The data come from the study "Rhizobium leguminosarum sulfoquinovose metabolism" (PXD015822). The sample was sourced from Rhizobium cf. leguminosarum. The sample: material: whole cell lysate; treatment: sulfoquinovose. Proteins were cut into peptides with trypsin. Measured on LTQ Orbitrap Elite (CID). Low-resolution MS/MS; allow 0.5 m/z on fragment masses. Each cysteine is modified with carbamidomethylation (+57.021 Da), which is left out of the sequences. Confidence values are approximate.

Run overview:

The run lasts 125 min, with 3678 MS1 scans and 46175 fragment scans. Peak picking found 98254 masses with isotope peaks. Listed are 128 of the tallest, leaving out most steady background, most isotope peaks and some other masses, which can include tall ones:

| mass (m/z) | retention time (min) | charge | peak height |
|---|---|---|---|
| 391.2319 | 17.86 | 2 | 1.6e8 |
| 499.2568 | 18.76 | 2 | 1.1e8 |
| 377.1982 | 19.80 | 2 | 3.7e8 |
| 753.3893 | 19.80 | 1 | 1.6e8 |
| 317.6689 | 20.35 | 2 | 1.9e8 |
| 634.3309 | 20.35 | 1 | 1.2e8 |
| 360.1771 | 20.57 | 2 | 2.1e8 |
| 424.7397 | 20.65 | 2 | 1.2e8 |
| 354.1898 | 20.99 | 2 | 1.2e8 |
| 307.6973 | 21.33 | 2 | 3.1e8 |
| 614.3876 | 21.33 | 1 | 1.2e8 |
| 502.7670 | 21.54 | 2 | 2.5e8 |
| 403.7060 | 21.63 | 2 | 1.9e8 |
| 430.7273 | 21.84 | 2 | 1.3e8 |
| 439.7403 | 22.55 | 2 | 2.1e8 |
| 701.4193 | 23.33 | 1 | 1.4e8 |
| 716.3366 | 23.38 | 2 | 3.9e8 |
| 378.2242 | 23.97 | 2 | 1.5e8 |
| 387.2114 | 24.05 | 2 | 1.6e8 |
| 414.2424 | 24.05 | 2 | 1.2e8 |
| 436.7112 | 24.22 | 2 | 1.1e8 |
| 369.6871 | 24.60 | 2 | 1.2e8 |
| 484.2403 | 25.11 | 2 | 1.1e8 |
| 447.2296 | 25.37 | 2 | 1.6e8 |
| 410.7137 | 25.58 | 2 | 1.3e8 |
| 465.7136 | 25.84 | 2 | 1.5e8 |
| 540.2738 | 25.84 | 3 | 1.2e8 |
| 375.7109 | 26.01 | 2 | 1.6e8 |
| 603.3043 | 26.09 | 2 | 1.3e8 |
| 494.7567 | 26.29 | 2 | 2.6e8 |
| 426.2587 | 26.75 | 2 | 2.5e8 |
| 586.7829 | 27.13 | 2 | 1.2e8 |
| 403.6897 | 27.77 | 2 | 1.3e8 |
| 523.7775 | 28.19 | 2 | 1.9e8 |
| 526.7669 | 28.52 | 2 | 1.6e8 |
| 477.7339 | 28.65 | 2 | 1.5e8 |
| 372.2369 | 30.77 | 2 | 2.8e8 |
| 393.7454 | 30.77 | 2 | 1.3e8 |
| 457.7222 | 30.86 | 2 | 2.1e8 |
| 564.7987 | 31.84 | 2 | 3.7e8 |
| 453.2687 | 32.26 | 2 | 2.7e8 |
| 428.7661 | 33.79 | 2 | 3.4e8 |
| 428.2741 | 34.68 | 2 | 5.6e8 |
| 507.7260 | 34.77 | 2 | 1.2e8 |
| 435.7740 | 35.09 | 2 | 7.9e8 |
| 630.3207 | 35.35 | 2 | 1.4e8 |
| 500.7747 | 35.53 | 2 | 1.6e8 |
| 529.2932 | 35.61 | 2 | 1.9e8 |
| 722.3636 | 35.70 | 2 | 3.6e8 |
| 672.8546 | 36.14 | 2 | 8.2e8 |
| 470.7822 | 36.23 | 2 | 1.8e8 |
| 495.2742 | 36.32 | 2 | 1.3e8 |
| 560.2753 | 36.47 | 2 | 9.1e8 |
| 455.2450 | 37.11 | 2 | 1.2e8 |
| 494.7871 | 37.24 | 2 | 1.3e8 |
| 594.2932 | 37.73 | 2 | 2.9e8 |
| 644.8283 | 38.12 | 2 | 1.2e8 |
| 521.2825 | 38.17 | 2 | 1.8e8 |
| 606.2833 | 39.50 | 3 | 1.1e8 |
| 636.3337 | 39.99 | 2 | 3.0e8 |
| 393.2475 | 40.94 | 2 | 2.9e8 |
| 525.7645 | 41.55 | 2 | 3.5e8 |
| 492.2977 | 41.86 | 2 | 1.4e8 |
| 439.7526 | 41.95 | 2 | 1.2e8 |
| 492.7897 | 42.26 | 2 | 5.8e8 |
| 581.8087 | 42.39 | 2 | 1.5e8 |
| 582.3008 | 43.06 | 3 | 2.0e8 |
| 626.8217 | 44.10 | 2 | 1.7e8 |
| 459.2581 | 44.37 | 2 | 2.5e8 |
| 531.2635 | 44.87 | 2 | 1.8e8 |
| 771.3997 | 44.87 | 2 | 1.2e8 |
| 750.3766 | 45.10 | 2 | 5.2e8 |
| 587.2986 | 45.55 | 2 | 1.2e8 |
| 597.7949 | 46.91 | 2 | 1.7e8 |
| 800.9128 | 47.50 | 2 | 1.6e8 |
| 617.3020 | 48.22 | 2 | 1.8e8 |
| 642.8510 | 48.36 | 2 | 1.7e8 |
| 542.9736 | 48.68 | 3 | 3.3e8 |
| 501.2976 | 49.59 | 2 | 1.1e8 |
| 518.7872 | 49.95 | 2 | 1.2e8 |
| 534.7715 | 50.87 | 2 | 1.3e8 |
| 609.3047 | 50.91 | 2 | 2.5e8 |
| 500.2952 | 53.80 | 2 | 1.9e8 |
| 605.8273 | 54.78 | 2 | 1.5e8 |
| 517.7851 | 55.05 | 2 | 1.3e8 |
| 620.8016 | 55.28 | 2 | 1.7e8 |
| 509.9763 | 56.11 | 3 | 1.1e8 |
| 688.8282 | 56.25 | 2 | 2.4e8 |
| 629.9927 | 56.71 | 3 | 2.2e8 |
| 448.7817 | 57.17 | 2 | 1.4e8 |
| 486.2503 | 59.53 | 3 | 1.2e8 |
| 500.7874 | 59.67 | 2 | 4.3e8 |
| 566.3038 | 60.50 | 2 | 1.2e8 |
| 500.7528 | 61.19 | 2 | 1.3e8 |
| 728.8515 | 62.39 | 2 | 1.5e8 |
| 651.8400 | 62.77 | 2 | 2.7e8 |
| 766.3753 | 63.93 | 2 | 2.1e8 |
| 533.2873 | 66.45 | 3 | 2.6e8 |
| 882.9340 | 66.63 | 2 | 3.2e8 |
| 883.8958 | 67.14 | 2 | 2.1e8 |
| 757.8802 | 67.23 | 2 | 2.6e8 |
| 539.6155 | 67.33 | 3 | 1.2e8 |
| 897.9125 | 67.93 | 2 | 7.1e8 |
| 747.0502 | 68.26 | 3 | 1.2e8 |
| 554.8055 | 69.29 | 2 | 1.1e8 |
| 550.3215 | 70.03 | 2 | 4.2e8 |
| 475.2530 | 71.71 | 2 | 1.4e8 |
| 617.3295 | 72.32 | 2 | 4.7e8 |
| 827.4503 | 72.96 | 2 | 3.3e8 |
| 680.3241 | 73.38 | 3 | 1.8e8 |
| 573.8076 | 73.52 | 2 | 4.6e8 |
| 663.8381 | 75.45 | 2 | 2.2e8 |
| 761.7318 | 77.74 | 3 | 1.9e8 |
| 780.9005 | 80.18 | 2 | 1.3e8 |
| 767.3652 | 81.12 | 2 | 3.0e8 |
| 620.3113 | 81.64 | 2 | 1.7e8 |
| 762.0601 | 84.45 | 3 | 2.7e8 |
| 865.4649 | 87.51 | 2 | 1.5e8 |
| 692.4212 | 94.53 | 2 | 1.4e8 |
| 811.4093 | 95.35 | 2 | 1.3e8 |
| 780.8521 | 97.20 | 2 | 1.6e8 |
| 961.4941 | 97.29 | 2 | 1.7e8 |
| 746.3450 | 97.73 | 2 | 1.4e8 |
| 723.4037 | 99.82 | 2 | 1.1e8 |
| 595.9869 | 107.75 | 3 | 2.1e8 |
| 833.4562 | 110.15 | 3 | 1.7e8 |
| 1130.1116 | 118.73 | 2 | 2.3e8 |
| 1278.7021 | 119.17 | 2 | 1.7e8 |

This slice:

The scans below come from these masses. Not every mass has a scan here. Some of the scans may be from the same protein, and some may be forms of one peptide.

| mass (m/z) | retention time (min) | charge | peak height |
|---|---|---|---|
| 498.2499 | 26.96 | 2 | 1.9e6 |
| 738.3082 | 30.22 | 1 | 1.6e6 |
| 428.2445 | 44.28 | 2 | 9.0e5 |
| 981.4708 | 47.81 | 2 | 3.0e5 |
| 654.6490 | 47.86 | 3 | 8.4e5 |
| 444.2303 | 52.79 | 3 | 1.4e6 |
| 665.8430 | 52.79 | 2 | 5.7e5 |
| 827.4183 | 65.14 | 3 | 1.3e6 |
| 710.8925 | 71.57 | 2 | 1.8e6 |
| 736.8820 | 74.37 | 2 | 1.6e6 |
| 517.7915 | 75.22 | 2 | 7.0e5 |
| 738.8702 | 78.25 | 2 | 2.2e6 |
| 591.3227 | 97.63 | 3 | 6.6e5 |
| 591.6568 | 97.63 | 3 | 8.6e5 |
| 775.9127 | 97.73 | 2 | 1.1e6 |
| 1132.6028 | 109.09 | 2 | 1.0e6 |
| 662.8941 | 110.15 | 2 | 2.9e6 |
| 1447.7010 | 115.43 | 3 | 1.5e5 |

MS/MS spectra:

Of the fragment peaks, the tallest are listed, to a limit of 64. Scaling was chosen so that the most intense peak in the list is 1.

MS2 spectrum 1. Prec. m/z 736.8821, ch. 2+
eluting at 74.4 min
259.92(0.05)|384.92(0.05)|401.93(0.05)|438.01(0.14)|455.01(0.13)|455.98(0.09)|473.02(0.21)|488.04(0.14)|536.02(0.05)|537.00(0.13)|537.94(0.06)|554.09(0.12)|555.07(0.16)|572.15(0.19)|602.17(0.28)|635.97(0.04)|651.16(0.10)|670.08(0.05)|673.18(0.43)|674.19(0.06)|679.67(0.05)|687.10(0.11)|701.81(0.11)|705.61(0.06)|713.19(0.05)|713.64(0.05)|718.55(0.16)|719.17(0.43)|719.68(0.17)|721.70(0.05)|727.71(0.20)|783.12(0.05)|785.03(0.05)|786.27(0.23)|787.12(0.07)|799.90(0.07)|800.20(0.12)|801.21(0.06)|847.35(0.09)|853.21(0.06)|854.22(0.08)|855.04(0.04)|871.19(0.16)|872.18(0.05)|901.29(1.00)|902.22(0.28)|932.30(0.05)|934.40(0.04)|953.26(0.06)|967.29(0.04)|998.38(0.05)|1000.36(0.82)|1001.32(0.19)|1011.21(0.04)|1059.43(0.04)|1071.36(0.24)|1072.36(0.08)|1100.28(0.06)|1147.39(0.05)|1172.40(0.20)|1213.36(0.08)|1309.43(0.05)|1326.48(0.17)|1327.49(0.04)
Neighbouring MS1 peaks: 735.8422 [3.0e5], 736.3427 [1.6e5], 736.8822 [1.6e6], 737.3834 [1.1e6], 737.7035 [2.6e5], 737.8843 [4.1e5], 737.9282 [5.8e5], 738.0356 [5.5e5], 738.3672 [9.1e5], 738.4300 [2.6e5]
Ions assigned: 259.92: y2 +IK, 488.04: y4 +DI, 602.17: y5 +N, 673.18: y6 +A, 786.27: y7 +L, 901.29: y8 +D, 1000.36: y9 +V, 1071.36: y10 +A, 536.02: y10 2+, 1172.40: y11 +T, 651.16: y12 2+ +E, 401.93: b4, 473.02: b5 +A, 572.15: b6 +V, 687.10: b7 +D, 800.20: b8 +L, 871.19: b9 +A, 1100.28: b11 +ND, 1213.36: b12 +I, 1326.48: b13 +I, 384.92: b4-NH3, 455.01: b5-H2O, 554.09: b6-H2O, 555.07: b6-NH3, 670.08: b7-NH3, 783.12: b8-NH3, 853.21: b9-H2O, 854.22: b9-NH3, 967.29: b10-H2O, 1309.43: b13-NH3, 727.71: parent-H2O 2+, 674.19: y6 isotope, 787.12: y7 isotope, 801.21: b8 isotope, 855.04: b9-NH3 isotope, 872.18: b9 isotope, 902.22: y8 isotope, 1001.32: y9 isotope, 1072.36: y10 isotope, 1327.49: b13 isotope
Potential peptides:
1. GNETAVDLANDIIK - 99%
Protein: a variant or close relative of Adenine deaminase (ade, A0A7Y2R6I1, Rhizobium laguerreae)

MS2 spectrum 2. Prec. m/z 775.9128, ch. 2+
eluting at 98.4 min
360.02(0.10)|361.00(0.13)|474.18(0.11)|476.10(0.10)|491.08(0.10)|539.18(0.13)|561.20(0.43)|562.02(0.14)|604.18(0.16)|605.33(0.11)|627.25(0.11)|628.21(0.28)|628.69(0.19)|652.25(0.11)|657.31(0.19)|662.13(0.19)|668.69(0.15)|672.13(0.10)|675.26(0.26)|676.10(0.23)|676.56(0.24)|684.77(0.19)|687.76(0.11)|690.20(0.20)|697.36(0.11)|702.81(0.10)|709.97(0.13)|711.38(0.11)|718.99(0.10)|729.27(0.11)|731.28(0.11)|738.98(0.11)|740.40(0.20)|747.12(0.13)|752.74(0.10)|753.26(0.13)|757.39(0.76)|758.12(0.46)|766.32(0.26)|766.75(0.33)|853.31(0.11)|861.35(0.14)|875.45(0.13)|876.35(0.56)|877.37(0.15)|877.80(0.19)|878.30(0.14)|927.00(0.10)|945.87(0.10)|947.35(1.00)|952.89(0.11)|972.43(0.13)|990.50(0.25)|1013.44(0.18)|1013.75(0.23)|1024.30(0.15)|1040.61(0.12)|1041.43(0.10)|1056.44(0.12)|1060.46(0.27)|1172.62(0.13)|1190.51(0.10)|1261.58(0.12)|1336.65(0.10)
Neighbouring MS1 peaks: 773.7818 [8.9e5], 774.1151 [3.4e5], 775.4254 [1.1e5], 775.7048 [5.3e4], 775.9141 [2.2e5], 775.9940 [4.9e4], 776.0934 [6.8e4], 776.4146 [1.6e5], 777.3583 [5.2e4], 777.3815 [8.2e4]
Ions assigned: 361.00: y3 +ADR, 474.18: y4 +L, 561.20: y5 +S, 690.20: y6 +E, 876.35: y7 +W, 947.35: y8 +A, 1060.46: y9 +I, 1336.65: y11 +YL, 491.08: b4, 604.18: b5 +I, 675.26: b6 +A, 861.35: b7 +W, 990.50: b8 +E, 1190.51: b10 +SL, 1261.58: b11 +A, 360.02: b3-H2O, 657.31: b6-H2O, 972.43: b8-H2O, 1172.62: b10-H2O, 766.75: parent-H2O 2+, 562.02: y5 isotope, 877.37: y7 isotope
Potential peptides:
1. LTYLIAWESLADR - 99%
Protein: NIPSNAP family protein (EHI47_35140, A0A444HJM5, Rhizobium leguminosarum)

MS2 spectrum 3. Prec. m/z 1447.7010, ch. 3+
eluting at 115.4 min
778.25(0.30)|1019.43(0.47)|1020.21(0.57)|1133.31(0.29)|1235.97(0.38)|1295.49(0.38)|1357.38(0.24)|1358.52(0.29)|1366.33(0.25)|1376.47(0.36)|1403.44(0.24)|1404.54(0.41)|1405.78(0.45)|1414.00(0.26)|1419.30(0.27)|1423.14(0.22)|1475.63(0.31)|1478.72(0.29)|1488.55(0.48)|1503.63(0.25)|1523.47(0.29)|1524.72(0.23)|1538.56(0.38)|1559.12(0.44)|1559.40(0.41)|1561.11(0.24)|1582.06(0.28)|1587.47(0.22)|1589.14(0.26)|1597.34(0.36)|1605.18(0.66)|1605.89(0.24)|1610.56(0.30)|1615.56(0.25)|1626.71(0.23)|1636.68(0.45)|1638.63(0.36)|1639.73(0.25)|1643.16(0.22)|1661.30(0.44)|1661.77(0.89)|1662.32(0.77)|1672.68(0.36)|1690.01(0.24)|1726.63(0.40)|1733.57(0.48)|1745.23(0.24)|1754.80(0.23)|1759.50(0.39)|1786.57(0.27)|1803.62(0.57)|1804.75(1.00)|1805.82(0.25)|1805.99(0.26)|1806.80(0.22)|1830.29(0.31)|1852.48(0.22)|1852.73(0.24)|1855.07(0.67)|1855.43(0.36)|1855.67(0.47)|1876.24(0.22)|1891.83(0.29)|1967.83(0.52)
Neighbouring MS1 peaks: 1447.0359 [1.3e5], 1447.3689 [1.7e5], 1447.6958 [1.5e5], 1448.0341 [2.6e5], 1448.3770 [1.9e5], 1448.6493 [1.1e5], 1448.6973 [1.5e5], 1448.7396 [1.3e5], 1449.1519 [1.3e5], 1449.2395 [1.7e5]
Ions assigned: no ion series assigned
Potential peptides: no confident match

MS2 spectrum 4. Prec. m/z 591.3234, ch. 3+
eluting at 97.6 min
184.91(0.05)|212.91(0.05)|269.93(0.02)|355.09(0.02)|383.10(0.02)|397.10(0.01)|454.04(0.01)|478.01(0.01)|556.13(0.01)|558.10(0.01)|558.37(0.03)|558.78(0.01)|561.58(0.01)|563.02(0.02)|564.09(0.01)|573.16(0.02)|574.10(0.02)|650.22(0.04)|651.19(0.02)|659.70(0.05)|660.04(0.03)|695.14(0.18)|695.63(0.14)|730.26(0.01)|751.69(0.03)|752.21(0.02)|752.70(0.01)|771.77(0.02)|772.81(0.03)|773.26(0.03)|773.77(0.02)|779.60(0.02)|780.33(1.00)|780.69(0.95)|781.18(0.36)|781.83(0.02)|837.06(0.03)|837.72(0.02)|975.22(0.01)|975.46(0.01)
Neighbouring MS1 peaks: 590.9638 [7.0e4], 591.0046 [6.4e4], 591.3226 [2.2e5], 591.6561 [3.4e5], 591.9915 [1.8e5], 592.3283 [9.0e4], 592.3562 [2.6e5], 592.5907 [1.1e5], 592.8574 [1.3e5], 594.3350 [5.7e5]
Ions assigned: 650.22: y6, 659.70: y11 2+, 695.14: y12 2+ +A, 751.69: y13 2+ +L, 780.33: y14 2+ +G, 837.06: y15 2+ +I, 558.37: y15 3+, 212.91: b2 +VI, 269.93: b3 +G, 184.91: a2, 355.09: a4, 651.19: y6 isotope
Potential peptides:
1. VIGLAEFMNFPGVIHK - 65%
2. VLGLAEFMNFPGVIHK - 30%
I/L variants: identical fragment masses.
Protein: Adenine deaminase (ade, A0A7Y2R6I1, Rhizobium laguerreae)

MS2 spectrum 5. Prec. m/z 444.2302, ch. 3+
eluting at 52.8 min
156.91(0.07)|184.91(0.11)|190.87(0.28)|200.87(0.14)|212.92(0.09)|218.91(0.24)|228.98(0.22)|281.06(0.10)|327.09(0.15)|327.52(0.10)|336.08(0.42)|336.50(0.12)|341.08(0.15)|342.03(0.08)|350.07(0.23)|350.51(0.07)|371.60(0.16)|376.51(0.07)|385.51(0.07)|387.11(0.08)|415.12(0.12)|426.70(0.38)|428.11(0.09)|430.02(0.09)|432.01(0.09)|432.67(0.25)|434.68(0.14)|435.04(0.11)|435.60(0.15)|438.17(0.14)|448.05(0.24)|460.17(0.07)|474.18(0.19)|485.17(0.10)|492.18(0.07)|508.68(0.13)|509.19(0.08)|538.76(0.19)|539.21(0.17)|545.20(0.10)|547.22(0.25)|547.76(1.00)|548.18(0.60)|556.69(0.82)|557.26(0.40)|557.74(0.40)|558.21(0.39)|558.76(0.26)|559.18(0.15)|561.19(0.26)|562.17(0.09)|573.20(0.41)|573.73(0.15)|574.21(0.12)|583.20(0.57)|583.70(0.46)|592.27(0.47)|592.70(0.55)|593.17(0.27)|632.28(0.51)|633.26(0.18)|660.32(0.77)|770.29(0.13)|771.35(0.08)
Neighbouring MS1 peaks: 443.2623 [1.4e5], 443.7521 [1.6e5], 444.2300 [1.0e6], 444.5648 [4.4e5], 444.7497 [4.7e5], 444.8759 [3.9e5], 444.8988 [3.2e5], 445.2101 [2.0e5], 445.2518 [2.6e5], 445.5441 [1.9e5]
Ions assigned: 448.05: y3 +WDK, 561.19: y4 +I, 632.28: y5 +A, 492.18: y8 2+ +HTL, 556.69: y9 2+ +E, 592.27: y10 2+ +A, 218.91: b2 +FA, 485.17: b4 +EH, 350.07: b6 2+ +TL, 770.29: b7 +A, 385.51: b7 2+, 376.51: b7-H2O 2+, 438.17: parent-H2O 3+, 562.17: y4 isotope, 633.26: y5 isotope, 771.35: b7 isotope
Potential peptides:
1. FAEHTLAIWDK - 99%
Protein: NIPSNAP family protein (EHI47_35140, A0A444HJM5, Rhizobium leguminosarum)

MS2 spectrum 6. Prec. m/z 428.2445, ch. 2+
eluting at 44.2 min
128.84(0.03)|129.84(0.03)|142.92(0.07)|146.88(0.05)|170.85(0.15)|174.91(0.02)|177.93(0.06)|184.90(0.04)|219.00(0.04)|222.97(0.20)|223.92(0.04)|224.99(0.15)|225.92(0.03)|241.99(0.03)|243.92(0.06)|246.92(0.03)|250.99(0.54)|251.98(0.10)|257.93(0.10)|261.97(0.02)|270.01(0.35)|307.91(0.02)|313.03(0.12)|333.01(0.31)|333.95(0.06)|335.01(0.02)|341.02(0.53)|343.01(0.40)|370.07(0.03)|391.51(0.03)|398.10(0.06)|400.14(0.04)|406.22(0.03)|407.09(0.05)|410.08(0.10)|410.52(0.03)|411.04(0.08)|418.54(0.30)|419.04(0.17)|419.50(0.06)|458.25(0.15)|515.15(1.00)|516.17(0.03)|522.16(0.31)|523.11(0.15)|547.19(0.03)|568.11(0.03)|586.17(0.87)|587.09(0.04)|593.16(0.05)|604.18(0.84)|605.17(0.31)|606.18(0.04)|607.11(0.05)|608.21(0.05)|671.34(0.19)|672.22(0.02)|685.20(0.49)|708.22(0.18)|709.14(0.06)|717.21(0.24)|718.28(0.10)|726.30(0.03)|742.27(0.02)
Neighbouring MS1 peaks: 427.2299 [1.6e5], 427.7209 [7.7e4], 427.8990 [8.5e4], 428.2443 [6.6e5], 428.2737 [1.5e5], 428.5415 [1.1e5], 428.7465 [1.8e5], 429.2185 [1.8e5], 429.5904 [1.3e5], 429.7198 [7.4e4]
Ions assigned: 174.91: y1 +R, 515.15: y4 +PGW, 257.93: y4 2+, 586.17: y5 +A, 685.20: y6 +V, 170.85: b2 +GL, 270.01: b3 +V, 341.02: b4 +A, 568.11: y5-H2O, 142.92: a2, 241.99: a3, 313.03: a4, 410.08: a5, 343.01: y2-H2O or y6 2+, 419.04: parent-H2O 2+, 516.17: y4 isotope, 587.09: y5 isotope
Potential peptides:
1. GLVAPGWR - 98%
Protein: Adenine deaminase (ade, A0A7Y2R6I1, Rhizobium laguerreae)

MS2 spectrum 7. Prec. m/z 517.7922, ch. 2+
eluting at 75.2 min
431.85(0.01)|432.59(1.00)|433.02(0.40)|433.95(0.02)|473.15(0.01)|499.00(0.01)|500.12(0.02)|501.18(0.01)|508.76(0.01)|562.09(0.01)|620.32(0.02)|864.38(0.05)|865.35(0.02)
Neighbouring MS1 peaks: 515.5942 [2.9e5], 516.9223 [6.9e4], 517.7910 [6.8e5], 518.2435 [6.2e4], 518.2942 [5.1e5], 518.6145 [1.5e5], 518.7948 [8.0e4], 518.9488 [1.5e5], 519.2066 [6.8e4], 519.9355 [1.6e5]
Ions assigned: 864.38: y7, 432.59: y7 2+, 865.35: y7 isotope
Potential peptides:
1. GIPFFINAR - 90%
Protein: Phosphonomutase (A4U53_11205, A0A179C1L2, Rhizobium leguminosarum)

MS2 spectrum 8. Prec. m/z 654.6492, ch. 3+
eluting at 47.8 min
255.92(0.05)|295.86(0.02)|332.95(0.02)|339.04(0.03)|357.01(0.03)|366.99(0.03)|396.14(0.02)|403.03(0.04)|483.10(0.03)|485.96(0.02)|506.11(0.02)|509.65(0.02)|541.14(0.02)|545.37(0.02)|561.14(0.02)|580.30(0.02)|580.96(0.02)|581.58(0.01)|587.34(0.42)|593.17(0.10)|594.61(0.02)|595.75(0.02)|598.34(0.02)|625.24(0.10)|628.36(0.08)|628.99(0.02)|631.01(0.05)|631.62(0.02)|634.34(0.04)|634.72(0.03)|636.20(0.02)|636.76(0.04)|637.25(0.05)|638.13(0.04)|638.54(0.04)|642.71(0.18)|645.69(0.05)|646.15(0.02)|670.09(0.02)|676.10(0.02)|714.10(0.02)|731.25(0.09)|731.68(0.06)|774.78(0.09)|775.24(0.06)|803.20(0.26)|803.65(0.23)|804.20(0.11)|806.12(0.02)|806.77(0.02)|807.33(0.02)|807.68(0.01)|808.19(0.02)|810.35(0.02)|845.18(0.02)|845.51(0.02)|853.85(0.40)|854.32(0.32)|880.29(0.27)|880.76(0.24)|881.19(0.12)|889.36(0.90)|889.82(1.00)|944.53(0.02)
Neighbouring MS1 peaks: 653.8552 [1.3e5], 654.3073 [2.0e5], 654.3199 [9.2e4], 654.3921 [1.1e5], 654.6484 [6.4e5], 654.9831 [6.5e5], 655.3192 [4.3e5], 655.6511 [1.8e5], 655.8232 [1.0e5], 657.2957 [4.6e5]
Ions assigned: 509.65: y10 2+, 638.54: y13 2+ +SVA, 731.25: y14 2+ +W, 774.78: y15 2+ +S, 803.20: y16 2+ +G, 853.85: y17 2+ +T, 889.82: y18 2+ +A, 944.53: b10, 625.24: y19-H2O 3+, 396.14: b5-H2O, 880.76: y18-H2O 2+ or y18-NH3 2+
Potential peptides:
1. ALATGSWSVAAAHGYADGEK - 90%
Protein: Phosphonomutase (A4U53_11205, A0A179C1L2, Rhizobium leguminosarum)

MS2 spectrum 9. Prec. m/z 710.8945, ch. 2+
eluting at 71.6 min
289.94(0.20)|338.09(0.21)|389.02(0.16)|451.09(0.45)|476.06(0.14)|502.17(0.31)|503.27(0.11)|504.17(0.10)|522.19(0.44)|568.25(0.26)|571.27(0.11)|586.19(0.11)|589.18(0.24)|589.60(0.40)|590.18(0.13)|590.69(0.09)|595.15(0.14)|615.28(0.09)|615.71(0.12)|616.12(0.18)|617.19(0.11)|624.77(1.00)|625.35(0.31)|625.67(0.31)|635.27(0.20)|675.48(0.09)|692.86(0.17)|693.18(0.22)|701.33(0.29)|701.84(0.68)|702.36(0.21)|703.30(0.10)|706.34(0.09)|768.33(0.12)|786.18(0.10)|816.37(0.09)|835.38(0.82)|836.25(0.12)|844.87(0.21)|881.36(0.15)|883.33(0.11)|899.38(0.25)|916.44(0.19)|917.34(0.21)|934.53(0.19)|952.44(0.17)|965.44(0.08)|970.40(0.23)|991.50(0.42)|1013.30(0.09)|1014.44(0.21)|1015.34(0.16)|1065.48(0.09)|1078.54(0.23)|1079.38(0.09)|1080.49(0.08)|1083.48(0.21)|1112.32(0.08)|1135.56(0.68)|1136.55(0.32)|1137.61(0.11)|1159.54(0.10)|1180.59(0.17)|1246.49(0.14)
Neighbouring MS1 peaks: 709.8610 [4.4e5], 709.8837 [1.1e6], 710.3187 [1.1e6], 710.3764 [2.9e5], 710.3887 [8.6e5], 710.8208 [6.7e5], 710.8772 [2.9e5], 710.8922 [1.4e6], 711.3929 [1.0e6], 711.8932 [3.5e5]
Ions assigned: 338.09: y2 +YR, 451.09: y3 +I, 522.19: y4 +A, 635.27: y5 +L, 706.34: y6 +A, 835.38: y7 +E, 934.53: y8 +V, 991.50: y9 +G, 1078.54: y10 +S, 1135.56: y11 +G, 624.77: y12 2+ +I, 586.19: b7, 786.18: b9 +EA, 899.38: b10 +L, 970.40: b11 +A, 1083.48: b12 +I, 1246.49: b13 +Y, 916.44: y8-H2O, 768.33: b9-H2O, 881.36: b10-H2O, 952.44: b11-H2O, 1065.48: b12-H2O, 568.25: b7-H2O or y11 2+, 701.84: parent-H2O 2+, 836.25: y7 isotope, 1079.38: y10 isotope, 1136.55: y11 isotope
Potential peptides:
1. TAIGSGVEALAIYR - 99%
Protein: Adenine deaminase (ade, A0A7Y2R6I1, Rhizobium laguerreae)

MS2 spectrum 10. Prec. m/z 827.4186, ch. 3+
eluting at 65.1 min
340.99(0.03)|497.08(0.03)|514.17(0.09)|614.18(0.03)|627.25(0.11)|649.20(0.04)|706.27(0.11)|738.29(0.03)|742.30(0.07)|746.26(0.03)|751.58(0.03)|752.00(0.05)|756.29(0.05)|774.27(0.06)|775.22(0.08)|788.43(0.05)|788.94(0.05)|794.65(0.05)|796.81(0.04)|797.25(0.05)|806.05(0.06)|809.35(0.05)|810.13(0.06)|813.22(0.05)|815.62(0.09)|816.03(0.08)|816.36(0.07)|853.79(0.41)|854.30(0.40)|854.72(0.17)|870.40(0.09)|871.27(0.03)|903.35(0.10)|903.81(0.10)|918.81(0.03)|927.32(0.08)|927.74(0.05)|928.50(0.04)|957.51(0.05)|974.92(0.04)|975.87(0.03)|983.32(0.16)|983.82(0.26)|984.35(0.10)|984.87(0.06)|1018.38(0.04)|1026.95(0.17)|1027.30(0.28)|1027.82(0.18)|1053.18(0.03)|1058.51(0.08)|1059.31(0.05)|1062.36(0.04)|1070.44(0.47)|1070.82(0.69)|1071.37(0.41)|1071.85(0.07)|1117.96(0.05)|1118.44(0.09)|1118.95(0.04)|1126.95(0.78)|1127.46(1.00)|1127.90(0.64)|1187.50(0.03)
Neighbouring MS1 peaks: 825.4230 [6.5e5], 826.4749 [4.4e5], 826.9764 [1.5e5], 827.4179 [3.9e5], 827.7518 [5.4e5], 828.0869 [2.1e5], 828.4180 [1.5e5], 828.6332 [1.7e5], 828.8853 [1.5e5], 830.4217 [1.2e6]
Ions assigned: 514.17: y4, 627.25: y5 +L, 742.30: y6 +D, 813.22: y7 +A, 870.40: y8 +G, 957.51: y9 +S, 1058.51: y10 +T, 1187.50: y11 +E, 853.79: y16 2+, 903.35: y17 2+ +V, 983.32: y18 2+ +C, 1027.30: y19 2+ +S, 1070.82: y20 2+ +S, 1127.46: y21 2+ +L, 340.99: b3 +VQL, 774.27: b7, 927.32: b18 2+, 756.29: b7-H2O, 1118.44: y21-NH3 2+ or y21-H2O 2+, 1059.31: y10 isotope
Potential peptides:
1. VQLSSCVPATHLETSGADLPIER - 99%
Protein: Adenine deaminase (ade, A0A7Y2R6I1, Rhizobium laguerreae)

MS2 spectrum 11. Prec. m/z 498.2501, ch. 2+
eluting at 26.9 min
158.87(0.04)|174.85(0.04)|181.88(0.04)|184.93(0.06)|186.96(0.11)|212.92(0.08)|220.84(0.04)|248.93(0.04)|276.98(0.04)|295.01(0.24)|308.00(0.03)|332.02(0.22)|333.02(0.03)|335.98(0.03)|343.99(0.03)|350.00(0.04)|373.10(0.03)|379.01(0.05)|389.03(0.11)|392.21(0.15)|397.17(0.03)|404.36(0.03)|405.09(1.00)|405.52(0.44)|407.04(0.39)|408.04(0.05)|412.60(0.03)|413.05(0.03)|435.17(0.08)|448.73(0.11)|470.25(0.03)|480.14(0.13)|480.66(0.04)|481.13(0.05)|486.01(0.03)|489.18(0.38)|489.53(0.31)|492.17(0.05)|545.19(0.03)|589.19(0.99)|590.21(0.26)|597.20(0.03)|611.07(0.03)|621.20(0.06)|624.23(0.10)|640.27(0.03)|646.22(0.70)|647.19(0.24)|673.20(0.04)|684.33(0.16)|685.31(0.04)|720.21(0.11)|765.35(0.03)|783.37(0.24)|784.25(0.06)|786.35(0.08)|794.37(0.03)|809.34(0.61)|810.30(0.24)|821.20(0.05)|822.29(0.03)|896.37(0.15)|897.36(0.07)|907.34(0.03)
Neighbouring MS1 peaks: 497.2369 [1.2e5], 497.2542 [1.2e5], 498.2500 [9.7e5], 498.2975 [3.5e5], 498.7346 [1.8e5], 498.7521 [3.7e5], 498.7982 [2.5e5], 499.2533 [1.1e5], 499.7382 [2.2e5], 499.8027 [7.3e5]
Ions assigned: 435.17: y3 +PYR, 492.17: y4 +G, 589.19: y5 +P, 295.01: y5 2+, 646.22: y6 +G, 809.34: y7 +Y, 405.09: y7 2+, 896.37: y8 +S, 448.73: y8 2+, 186.96: b2 +VS, 350.00: b3 +Y, 407.04: b4 +G, 821.20: b8, 332.02: b3-H2O, 389.03: b4-H2O, 640.27: b7-H2O, 489.18: parent-H2O 2+, 408.04: b4 isotope, 590.21: y5 isotope, 647.19: y6 isotope, 810.30: y7 isotope, 822.29: b8 isotope, 897.36: y8 isotope
Potential peptides:
1. VSYGPGPYR - 99%
Protein: Phosphonomutase (A4U53_11205, A0A179C1L2, Rhizobium leguminosarum)

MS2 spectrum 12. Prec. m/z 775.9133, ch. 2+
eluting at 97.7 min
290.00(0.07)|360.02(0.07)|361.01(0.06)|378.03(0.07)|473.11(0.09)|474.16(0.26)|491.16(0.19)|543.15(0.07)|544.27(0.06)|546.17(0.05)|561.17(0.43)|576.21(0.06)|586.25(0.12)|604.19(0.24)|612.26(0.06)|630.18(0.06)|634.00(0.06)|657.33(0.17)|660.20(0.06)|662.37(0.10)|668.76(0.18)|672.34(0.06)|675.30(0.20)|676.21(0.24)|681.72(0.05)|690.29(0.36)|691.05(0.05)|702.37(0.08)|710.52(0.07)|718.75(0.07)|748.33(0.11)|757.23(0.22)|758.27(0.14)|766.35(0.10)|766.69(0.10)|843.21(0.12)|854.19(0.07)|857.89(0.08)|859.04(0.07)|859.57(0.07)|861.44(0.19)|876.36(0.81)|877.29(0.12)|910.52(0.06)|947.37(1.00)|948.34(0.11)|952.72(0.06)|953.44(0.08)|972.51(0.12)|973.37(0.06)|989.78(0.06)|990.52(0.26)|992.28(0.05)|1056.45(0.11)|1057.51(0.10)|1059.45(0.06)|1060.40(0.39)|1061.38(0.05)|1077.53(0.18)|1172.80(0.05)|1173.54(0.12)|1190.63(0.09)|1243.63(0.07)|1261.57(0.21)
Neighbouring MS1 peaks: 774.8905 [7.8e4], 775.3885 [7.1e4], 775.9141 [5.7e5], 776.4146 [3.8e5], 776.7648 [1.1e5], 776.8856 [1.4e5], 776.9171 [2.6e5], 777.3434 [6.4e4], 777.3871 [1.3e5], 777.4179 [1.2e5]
The same precursor as scan 2. Shared peaks include that scan's b10, b11, y4, y5, y6, y7, y8 and y9.
Ions assigned: 290.00: y2 +DR, 474.16: y4 +LA, 561.17: y5 +S, 690.29: y6 +E, 876.36: y7 +W, 947.37: y8 +A, 1060.40: y9 +I, 1173.54: y10 +L, 668.76: y11 2+ +Y, 378.03: b3 +LTY, 491.16: b4 +L, 604.19: b5 +I, 675.30: b6 +A, 861.44: b7 +W, 990.52: b8 +E, 1077.53: b9 +S, 1190.63: b10 +L, 1261.57: b11 +A, 543.15: y5-H2O, 672.34: y6-H2O, 360.02: b3-H2O, 473.11: b4-H2O, 586.25: b5-H2O, 657.33: b6-H2O, 972.51: b8-H2O, 1059.45: b9-H2O, 1243.63: b11-H2O, 576.21: a5, 766.69: parent-H2O 2+, 877.29: y7 isotope, 948.34: y8 isotope, 973.37: b8-H2O isotope, 1061.38: y9 isotope
Potential peptides:
1. LTYLIAWESLADR - 99%
Protein: NIPSNAP family protein (EHI47_35140, A0A444HJM5, Rhizobium leguminosarum)

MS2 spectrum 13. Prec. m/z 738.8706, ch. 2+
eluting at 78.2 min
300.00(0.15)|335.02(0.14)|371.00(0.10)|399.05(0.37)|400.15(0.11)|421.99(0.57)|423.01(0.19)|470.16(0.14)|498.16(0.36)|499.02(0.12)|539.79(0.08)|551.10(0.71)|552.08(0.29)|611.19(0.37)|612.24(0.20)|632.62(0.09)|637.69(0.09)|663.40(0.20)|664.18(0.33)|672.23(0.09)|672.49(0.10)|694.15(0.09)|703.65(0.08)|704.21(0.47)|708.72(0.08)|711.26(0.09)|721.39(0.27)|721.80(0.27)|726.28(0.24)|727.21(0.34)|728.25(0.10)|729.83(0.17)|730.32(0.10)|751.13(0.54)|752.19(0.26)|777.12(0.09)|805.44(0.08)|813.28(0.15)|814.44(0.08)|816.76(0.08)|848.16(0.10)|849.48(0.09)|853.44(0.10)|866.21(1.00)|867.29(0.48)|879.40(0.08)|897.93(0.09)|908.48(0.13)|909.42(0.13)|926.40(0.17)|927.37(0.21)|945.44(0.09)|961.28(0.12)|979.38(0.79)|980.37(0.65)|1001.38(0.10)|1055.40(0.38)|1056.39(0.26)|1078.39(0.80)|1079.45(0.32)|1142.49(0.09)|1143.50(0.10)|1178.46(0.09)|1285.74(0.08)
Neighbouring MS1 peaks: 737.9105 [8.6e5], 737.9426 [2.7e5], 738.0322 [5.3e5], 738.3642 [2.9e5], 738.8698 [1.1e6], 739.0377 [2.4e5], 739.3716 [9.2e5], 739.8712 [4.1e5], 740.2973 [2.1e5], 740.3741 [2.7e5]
Ions assigned: 335.02: y2 +CR, 421.99: y3 +S, 551.10: y4 +E, 664.18: y5 +L, 751.13: y6 +S, 866.21: y7 +D, 979.38: y8 +L, 1078.39: y9 +V, 539.79: y9 2+, 300.00: b3 +ADL, 399.05: b4 +V, 498.16: b5 +V, 611.19: b6 +L, 726.28: b7 +D, 813.28: b8 +S, 926.40: b9 +L, 1055.40: b10 +E, 1142.49: b11 +S, 961.28: y8-H2O, 371.00: a4, 470.16: a5, 729.83: parent-H2O 2+, 400.15: b4 isotope, 423.01: y3 isotope, 499.02: b5 isotope, 552.08: y4 isotope, 612.24: b6 isotope, 752.19: y6 isotope, 814.44: b8 isotope, 867.29: y7 isotope, 1056.39: b10 isotope, 1079.45: y9 isotope
Potential peptides:
1. ADLVVLDSLESCR - 99%
Protein: Adenine deaminase (ade, A0A7Y2R6I1, Rhizobium laguerreae)

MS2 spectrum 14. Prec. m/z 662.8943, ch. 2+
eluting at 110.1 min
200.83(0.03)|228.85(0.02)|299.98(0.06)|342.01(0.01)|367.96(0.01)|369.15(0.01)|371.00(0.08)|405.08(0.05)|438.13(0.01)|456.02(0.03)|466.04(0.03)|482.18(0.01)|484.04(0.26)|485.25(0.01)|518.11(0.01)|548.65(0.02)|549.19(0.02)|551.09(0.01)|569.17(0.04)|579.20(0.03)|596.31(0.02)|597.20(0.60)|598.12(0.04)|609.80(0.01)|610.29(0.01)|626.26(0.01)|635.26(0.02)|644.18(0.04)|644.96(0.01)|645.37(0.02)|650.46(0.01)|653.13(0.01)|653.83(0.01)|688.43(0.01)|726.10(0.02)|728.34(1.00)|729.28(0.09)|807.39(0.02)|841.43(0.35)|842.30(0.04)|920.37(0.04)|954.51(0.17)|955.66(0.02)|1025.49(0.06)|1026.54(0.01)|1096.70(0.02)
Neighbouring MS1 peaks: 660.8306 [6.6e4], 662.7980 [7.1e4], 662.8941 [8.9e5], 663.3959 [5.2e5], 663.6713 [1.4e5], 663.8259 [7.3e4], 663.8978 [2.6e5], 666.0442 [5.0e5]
Ions assigned: 405.08: y3 +TER, 728.34: y6 +PII, 841.43: y7 +I, 954.51: y8 +L, 1025.49: y9 +A, 1096.70: y10 +A, 548.65: y10 2+, 299.98: b3 +DLA, 371.00: b4 +A, 484.04: b5 +L, 597.20: b6 +I, 920.37: b9 +PII, 466.04: b5-H2O, 579.20: b6-H2O, 200.83: a2, 456.02: a5, 569.17: a6, 598.12: b6 isotope, 729.28: y6 isotope, 842.30: y7 isotope, 955.66: y8 isotope, 1026.54: y9 isotope
Potential peptides:
1. DLAALIPIITER - 99%
Protein: Adenine deaminase (ade, A0A7Y2R6I1, Rhizobium laguerreae)

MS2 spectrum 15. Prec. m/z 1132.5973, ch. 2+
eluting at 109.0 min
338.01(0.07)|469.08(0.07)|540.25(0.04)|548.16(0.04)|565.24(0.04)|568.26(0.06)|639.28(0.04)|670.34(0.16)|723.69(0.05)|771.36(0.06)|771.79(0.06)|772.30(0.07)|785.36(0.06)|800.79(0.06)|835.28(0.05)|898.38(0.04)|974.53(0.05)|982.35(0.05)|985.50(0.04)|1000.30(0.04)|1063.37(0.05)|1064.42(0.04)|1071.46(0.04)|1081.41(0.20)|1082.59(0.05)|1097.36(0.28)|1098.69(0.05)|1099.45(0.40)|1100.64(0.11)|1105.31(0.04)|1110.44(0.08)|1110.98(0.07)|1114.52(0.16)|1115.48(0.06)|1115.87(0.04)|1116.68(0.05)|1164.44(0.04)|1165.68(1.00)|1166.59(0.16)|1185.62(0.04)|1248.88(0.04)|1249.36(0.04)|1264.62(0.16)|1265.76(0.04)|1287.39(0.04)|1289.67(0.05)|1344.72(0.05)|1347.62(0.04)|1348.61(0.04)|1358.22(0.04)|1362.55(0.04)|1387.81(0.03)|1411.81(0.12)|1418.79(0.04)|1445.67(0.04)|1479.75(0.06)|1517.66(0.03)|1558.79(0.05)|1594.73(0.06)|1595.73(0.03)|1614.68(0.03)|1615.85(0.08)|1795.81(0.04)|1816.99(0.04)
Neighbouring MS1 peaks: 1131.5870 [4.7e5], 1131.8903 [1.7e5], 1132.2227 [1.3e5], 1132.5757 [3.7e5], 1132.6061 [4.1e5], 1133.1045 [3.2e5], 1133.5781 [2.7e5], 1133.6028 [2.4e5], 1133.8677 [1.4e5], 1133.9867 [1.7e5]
Ions assigned: 670.34: y6, 785.36: y7 +D, 898.38: y8 +I, 1165.68: y11 +PGL, 1264.62: y12 +V, 1411.81: y13 +F, 1558.79: y14 +F, 1615.85: y15 +G, 1816.99: y18 +GGS, 1097.36: y22 2+, 1000.30: b11, 1099.45: b12 +V, 1479.75: b16, 1594.73: b17 +D, 835.28: b10-H2O, 982.35: b11-H2O, 1081.41: b12-H2O, 1348.61: b15-H2O, 1071.46: a12, 1082.59: b12-H2O isotope, 1100.64: b12 isotope, 1166.59: y11 isotope, 1265.76: y12 isotope, 1595.73: b17 isotope
Potential peptides:
1. AYAAAGGSGFFVPGLIDPALIEK - 90%
Protein: Phosphonomutase (A4U53_11205, A0A179C1L2, Rhizobium leguminosarum)

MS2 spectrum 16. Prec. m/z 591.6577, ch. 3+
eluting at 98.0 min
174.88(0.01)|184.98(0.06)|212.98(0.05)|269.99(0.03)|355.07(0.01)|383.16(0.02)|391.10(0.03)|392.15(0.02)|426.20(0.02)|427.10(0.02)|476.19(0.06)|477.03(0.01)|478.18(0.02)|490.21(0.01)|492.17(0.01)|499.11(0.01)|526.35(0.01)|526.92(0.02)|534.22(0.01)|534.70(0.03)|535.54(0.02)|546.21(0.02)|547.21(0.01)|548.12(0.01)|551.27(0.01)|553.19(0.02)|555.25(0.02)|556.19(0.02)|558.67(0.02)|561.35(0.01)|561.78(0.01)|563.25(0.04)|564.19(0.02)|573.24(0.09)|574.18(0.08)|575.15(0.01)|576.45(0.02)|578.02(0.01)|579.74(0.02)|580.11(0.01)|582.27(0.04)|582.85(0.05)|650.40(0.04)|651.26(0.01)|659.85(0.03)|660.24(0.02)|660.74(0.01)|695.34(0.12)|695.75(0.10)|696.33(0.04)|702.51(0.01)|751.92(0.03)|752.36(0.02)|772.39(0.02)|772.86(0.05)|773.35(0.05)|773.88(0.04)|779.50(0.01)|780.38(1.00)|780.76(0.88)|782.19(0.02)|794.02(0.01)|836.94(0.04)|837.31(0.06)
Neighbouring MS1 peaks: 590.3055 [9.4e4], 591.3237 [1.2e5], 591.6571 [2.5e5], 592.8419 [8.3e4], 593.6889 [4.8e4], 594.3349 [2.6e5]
Ions assigned: 650.40: y6, 659.85: y11 2+, 695.34: y12 2+ +A, 751.92: y13 2+ +L, 780.38: y14 2+ +G, 836.94: y15 2+ +L, 212.98: b2 +VL, 269.99: b3 +G, 478.18: y4-H2O, 184.98: a2, 651.26: y6 isotope
Potential peptides:
1. VLGLAEFMNFPGVIHK with an M+1 precursor - 50%
2. VIGLAEFMNFPGVIHK with an M+1 precursor - 50%
I/L variants: identical fragment masses.
Protein: Adenine deaminase (ade, A0A7Y2R6I1, Rhizobium laguerreae)

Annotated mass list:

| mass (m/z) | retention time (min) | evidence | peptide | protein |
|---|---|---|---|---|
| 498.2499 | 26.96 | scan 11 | VSYGPGPYR | Phosphonomutase (A0A179C1L2) |
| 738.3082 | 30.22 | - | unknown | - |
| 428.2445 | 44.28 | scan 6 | GLVAPGWR | ade |
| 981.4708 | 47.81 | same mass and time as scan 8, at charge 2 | ALATGSWSVAAAHGYADGEK | Phosphonomutase (A0A179C1L2) |
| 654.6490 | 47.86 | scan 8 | ALATGSWSVAAAHGYADGEK | Phosphonomutase (A0A179C1L2) |
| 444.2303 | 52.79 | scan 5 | FAEHTLAIWDK | NIPSNAP family protein (A0A444HJM5) |
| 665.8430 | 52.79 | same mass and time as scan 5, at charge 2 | FAEHTLAIWDK | NIPSNAP family protein (A0A444HJM5) |
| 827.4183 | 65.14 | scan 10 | VQLSSCVPATHLETSGADLPIER | ade |
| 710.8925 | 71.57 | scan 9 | TAIGSGVEALAIYR | ade |
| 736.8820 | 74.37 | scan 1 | GNETAVDLANDIIK | a variant or close relative of ade |
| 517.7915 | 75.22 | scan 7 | GIPFFINAR | Phosphonomutase (A0A179C1L2) |
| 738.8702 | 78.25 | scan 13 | ADLVVLDSLESCR | ade |
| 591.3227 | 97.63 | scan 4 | VIGLAEFMNFPGVIHK (I or L uncertain) | ade |
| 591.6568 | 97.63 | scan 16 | VLGLAEFMNFPGVIHK with an M+1 precursor (I or L uncertain) | ade |
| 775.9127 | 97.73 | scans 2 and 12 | LTYLIAWESLADR | NIPSNAP family protein (A0A444HJM5) |
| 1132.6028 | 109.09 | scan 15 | AYAAAGGSGFFVPGLIDPALIEK | Phosphonomutase (A0A179C1L2) |
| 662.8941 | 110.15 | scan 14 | DLAALIPIITER | ade |
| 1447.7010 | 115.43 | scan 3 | unknown | - |

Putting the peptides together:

- Scans 1, 4, 6, 9, 10, 13, 14 and 16: 8 peptides of Adenine deaminase (ade, A0A7Y2R6I1, Rhizobium laguerreae) or of its close relatives.
- Scans 2, 5 and 12: 2 peptides of NIPSNAP family protein (EHI47_35140, A0A444HJM5, Rhizobium leguminosarum). These scans cover residues 22-32 and 52-64 of its 108 residues.
- Scans 7, 8, 11 and 15: 4 peptides of Phosphonomutase (A4U53_11205, A0A179C1L2, Rhizobium leguminosarum). These scans cover residues 41-60, 144-152, 178-200 and 231-239 of its 256 residues.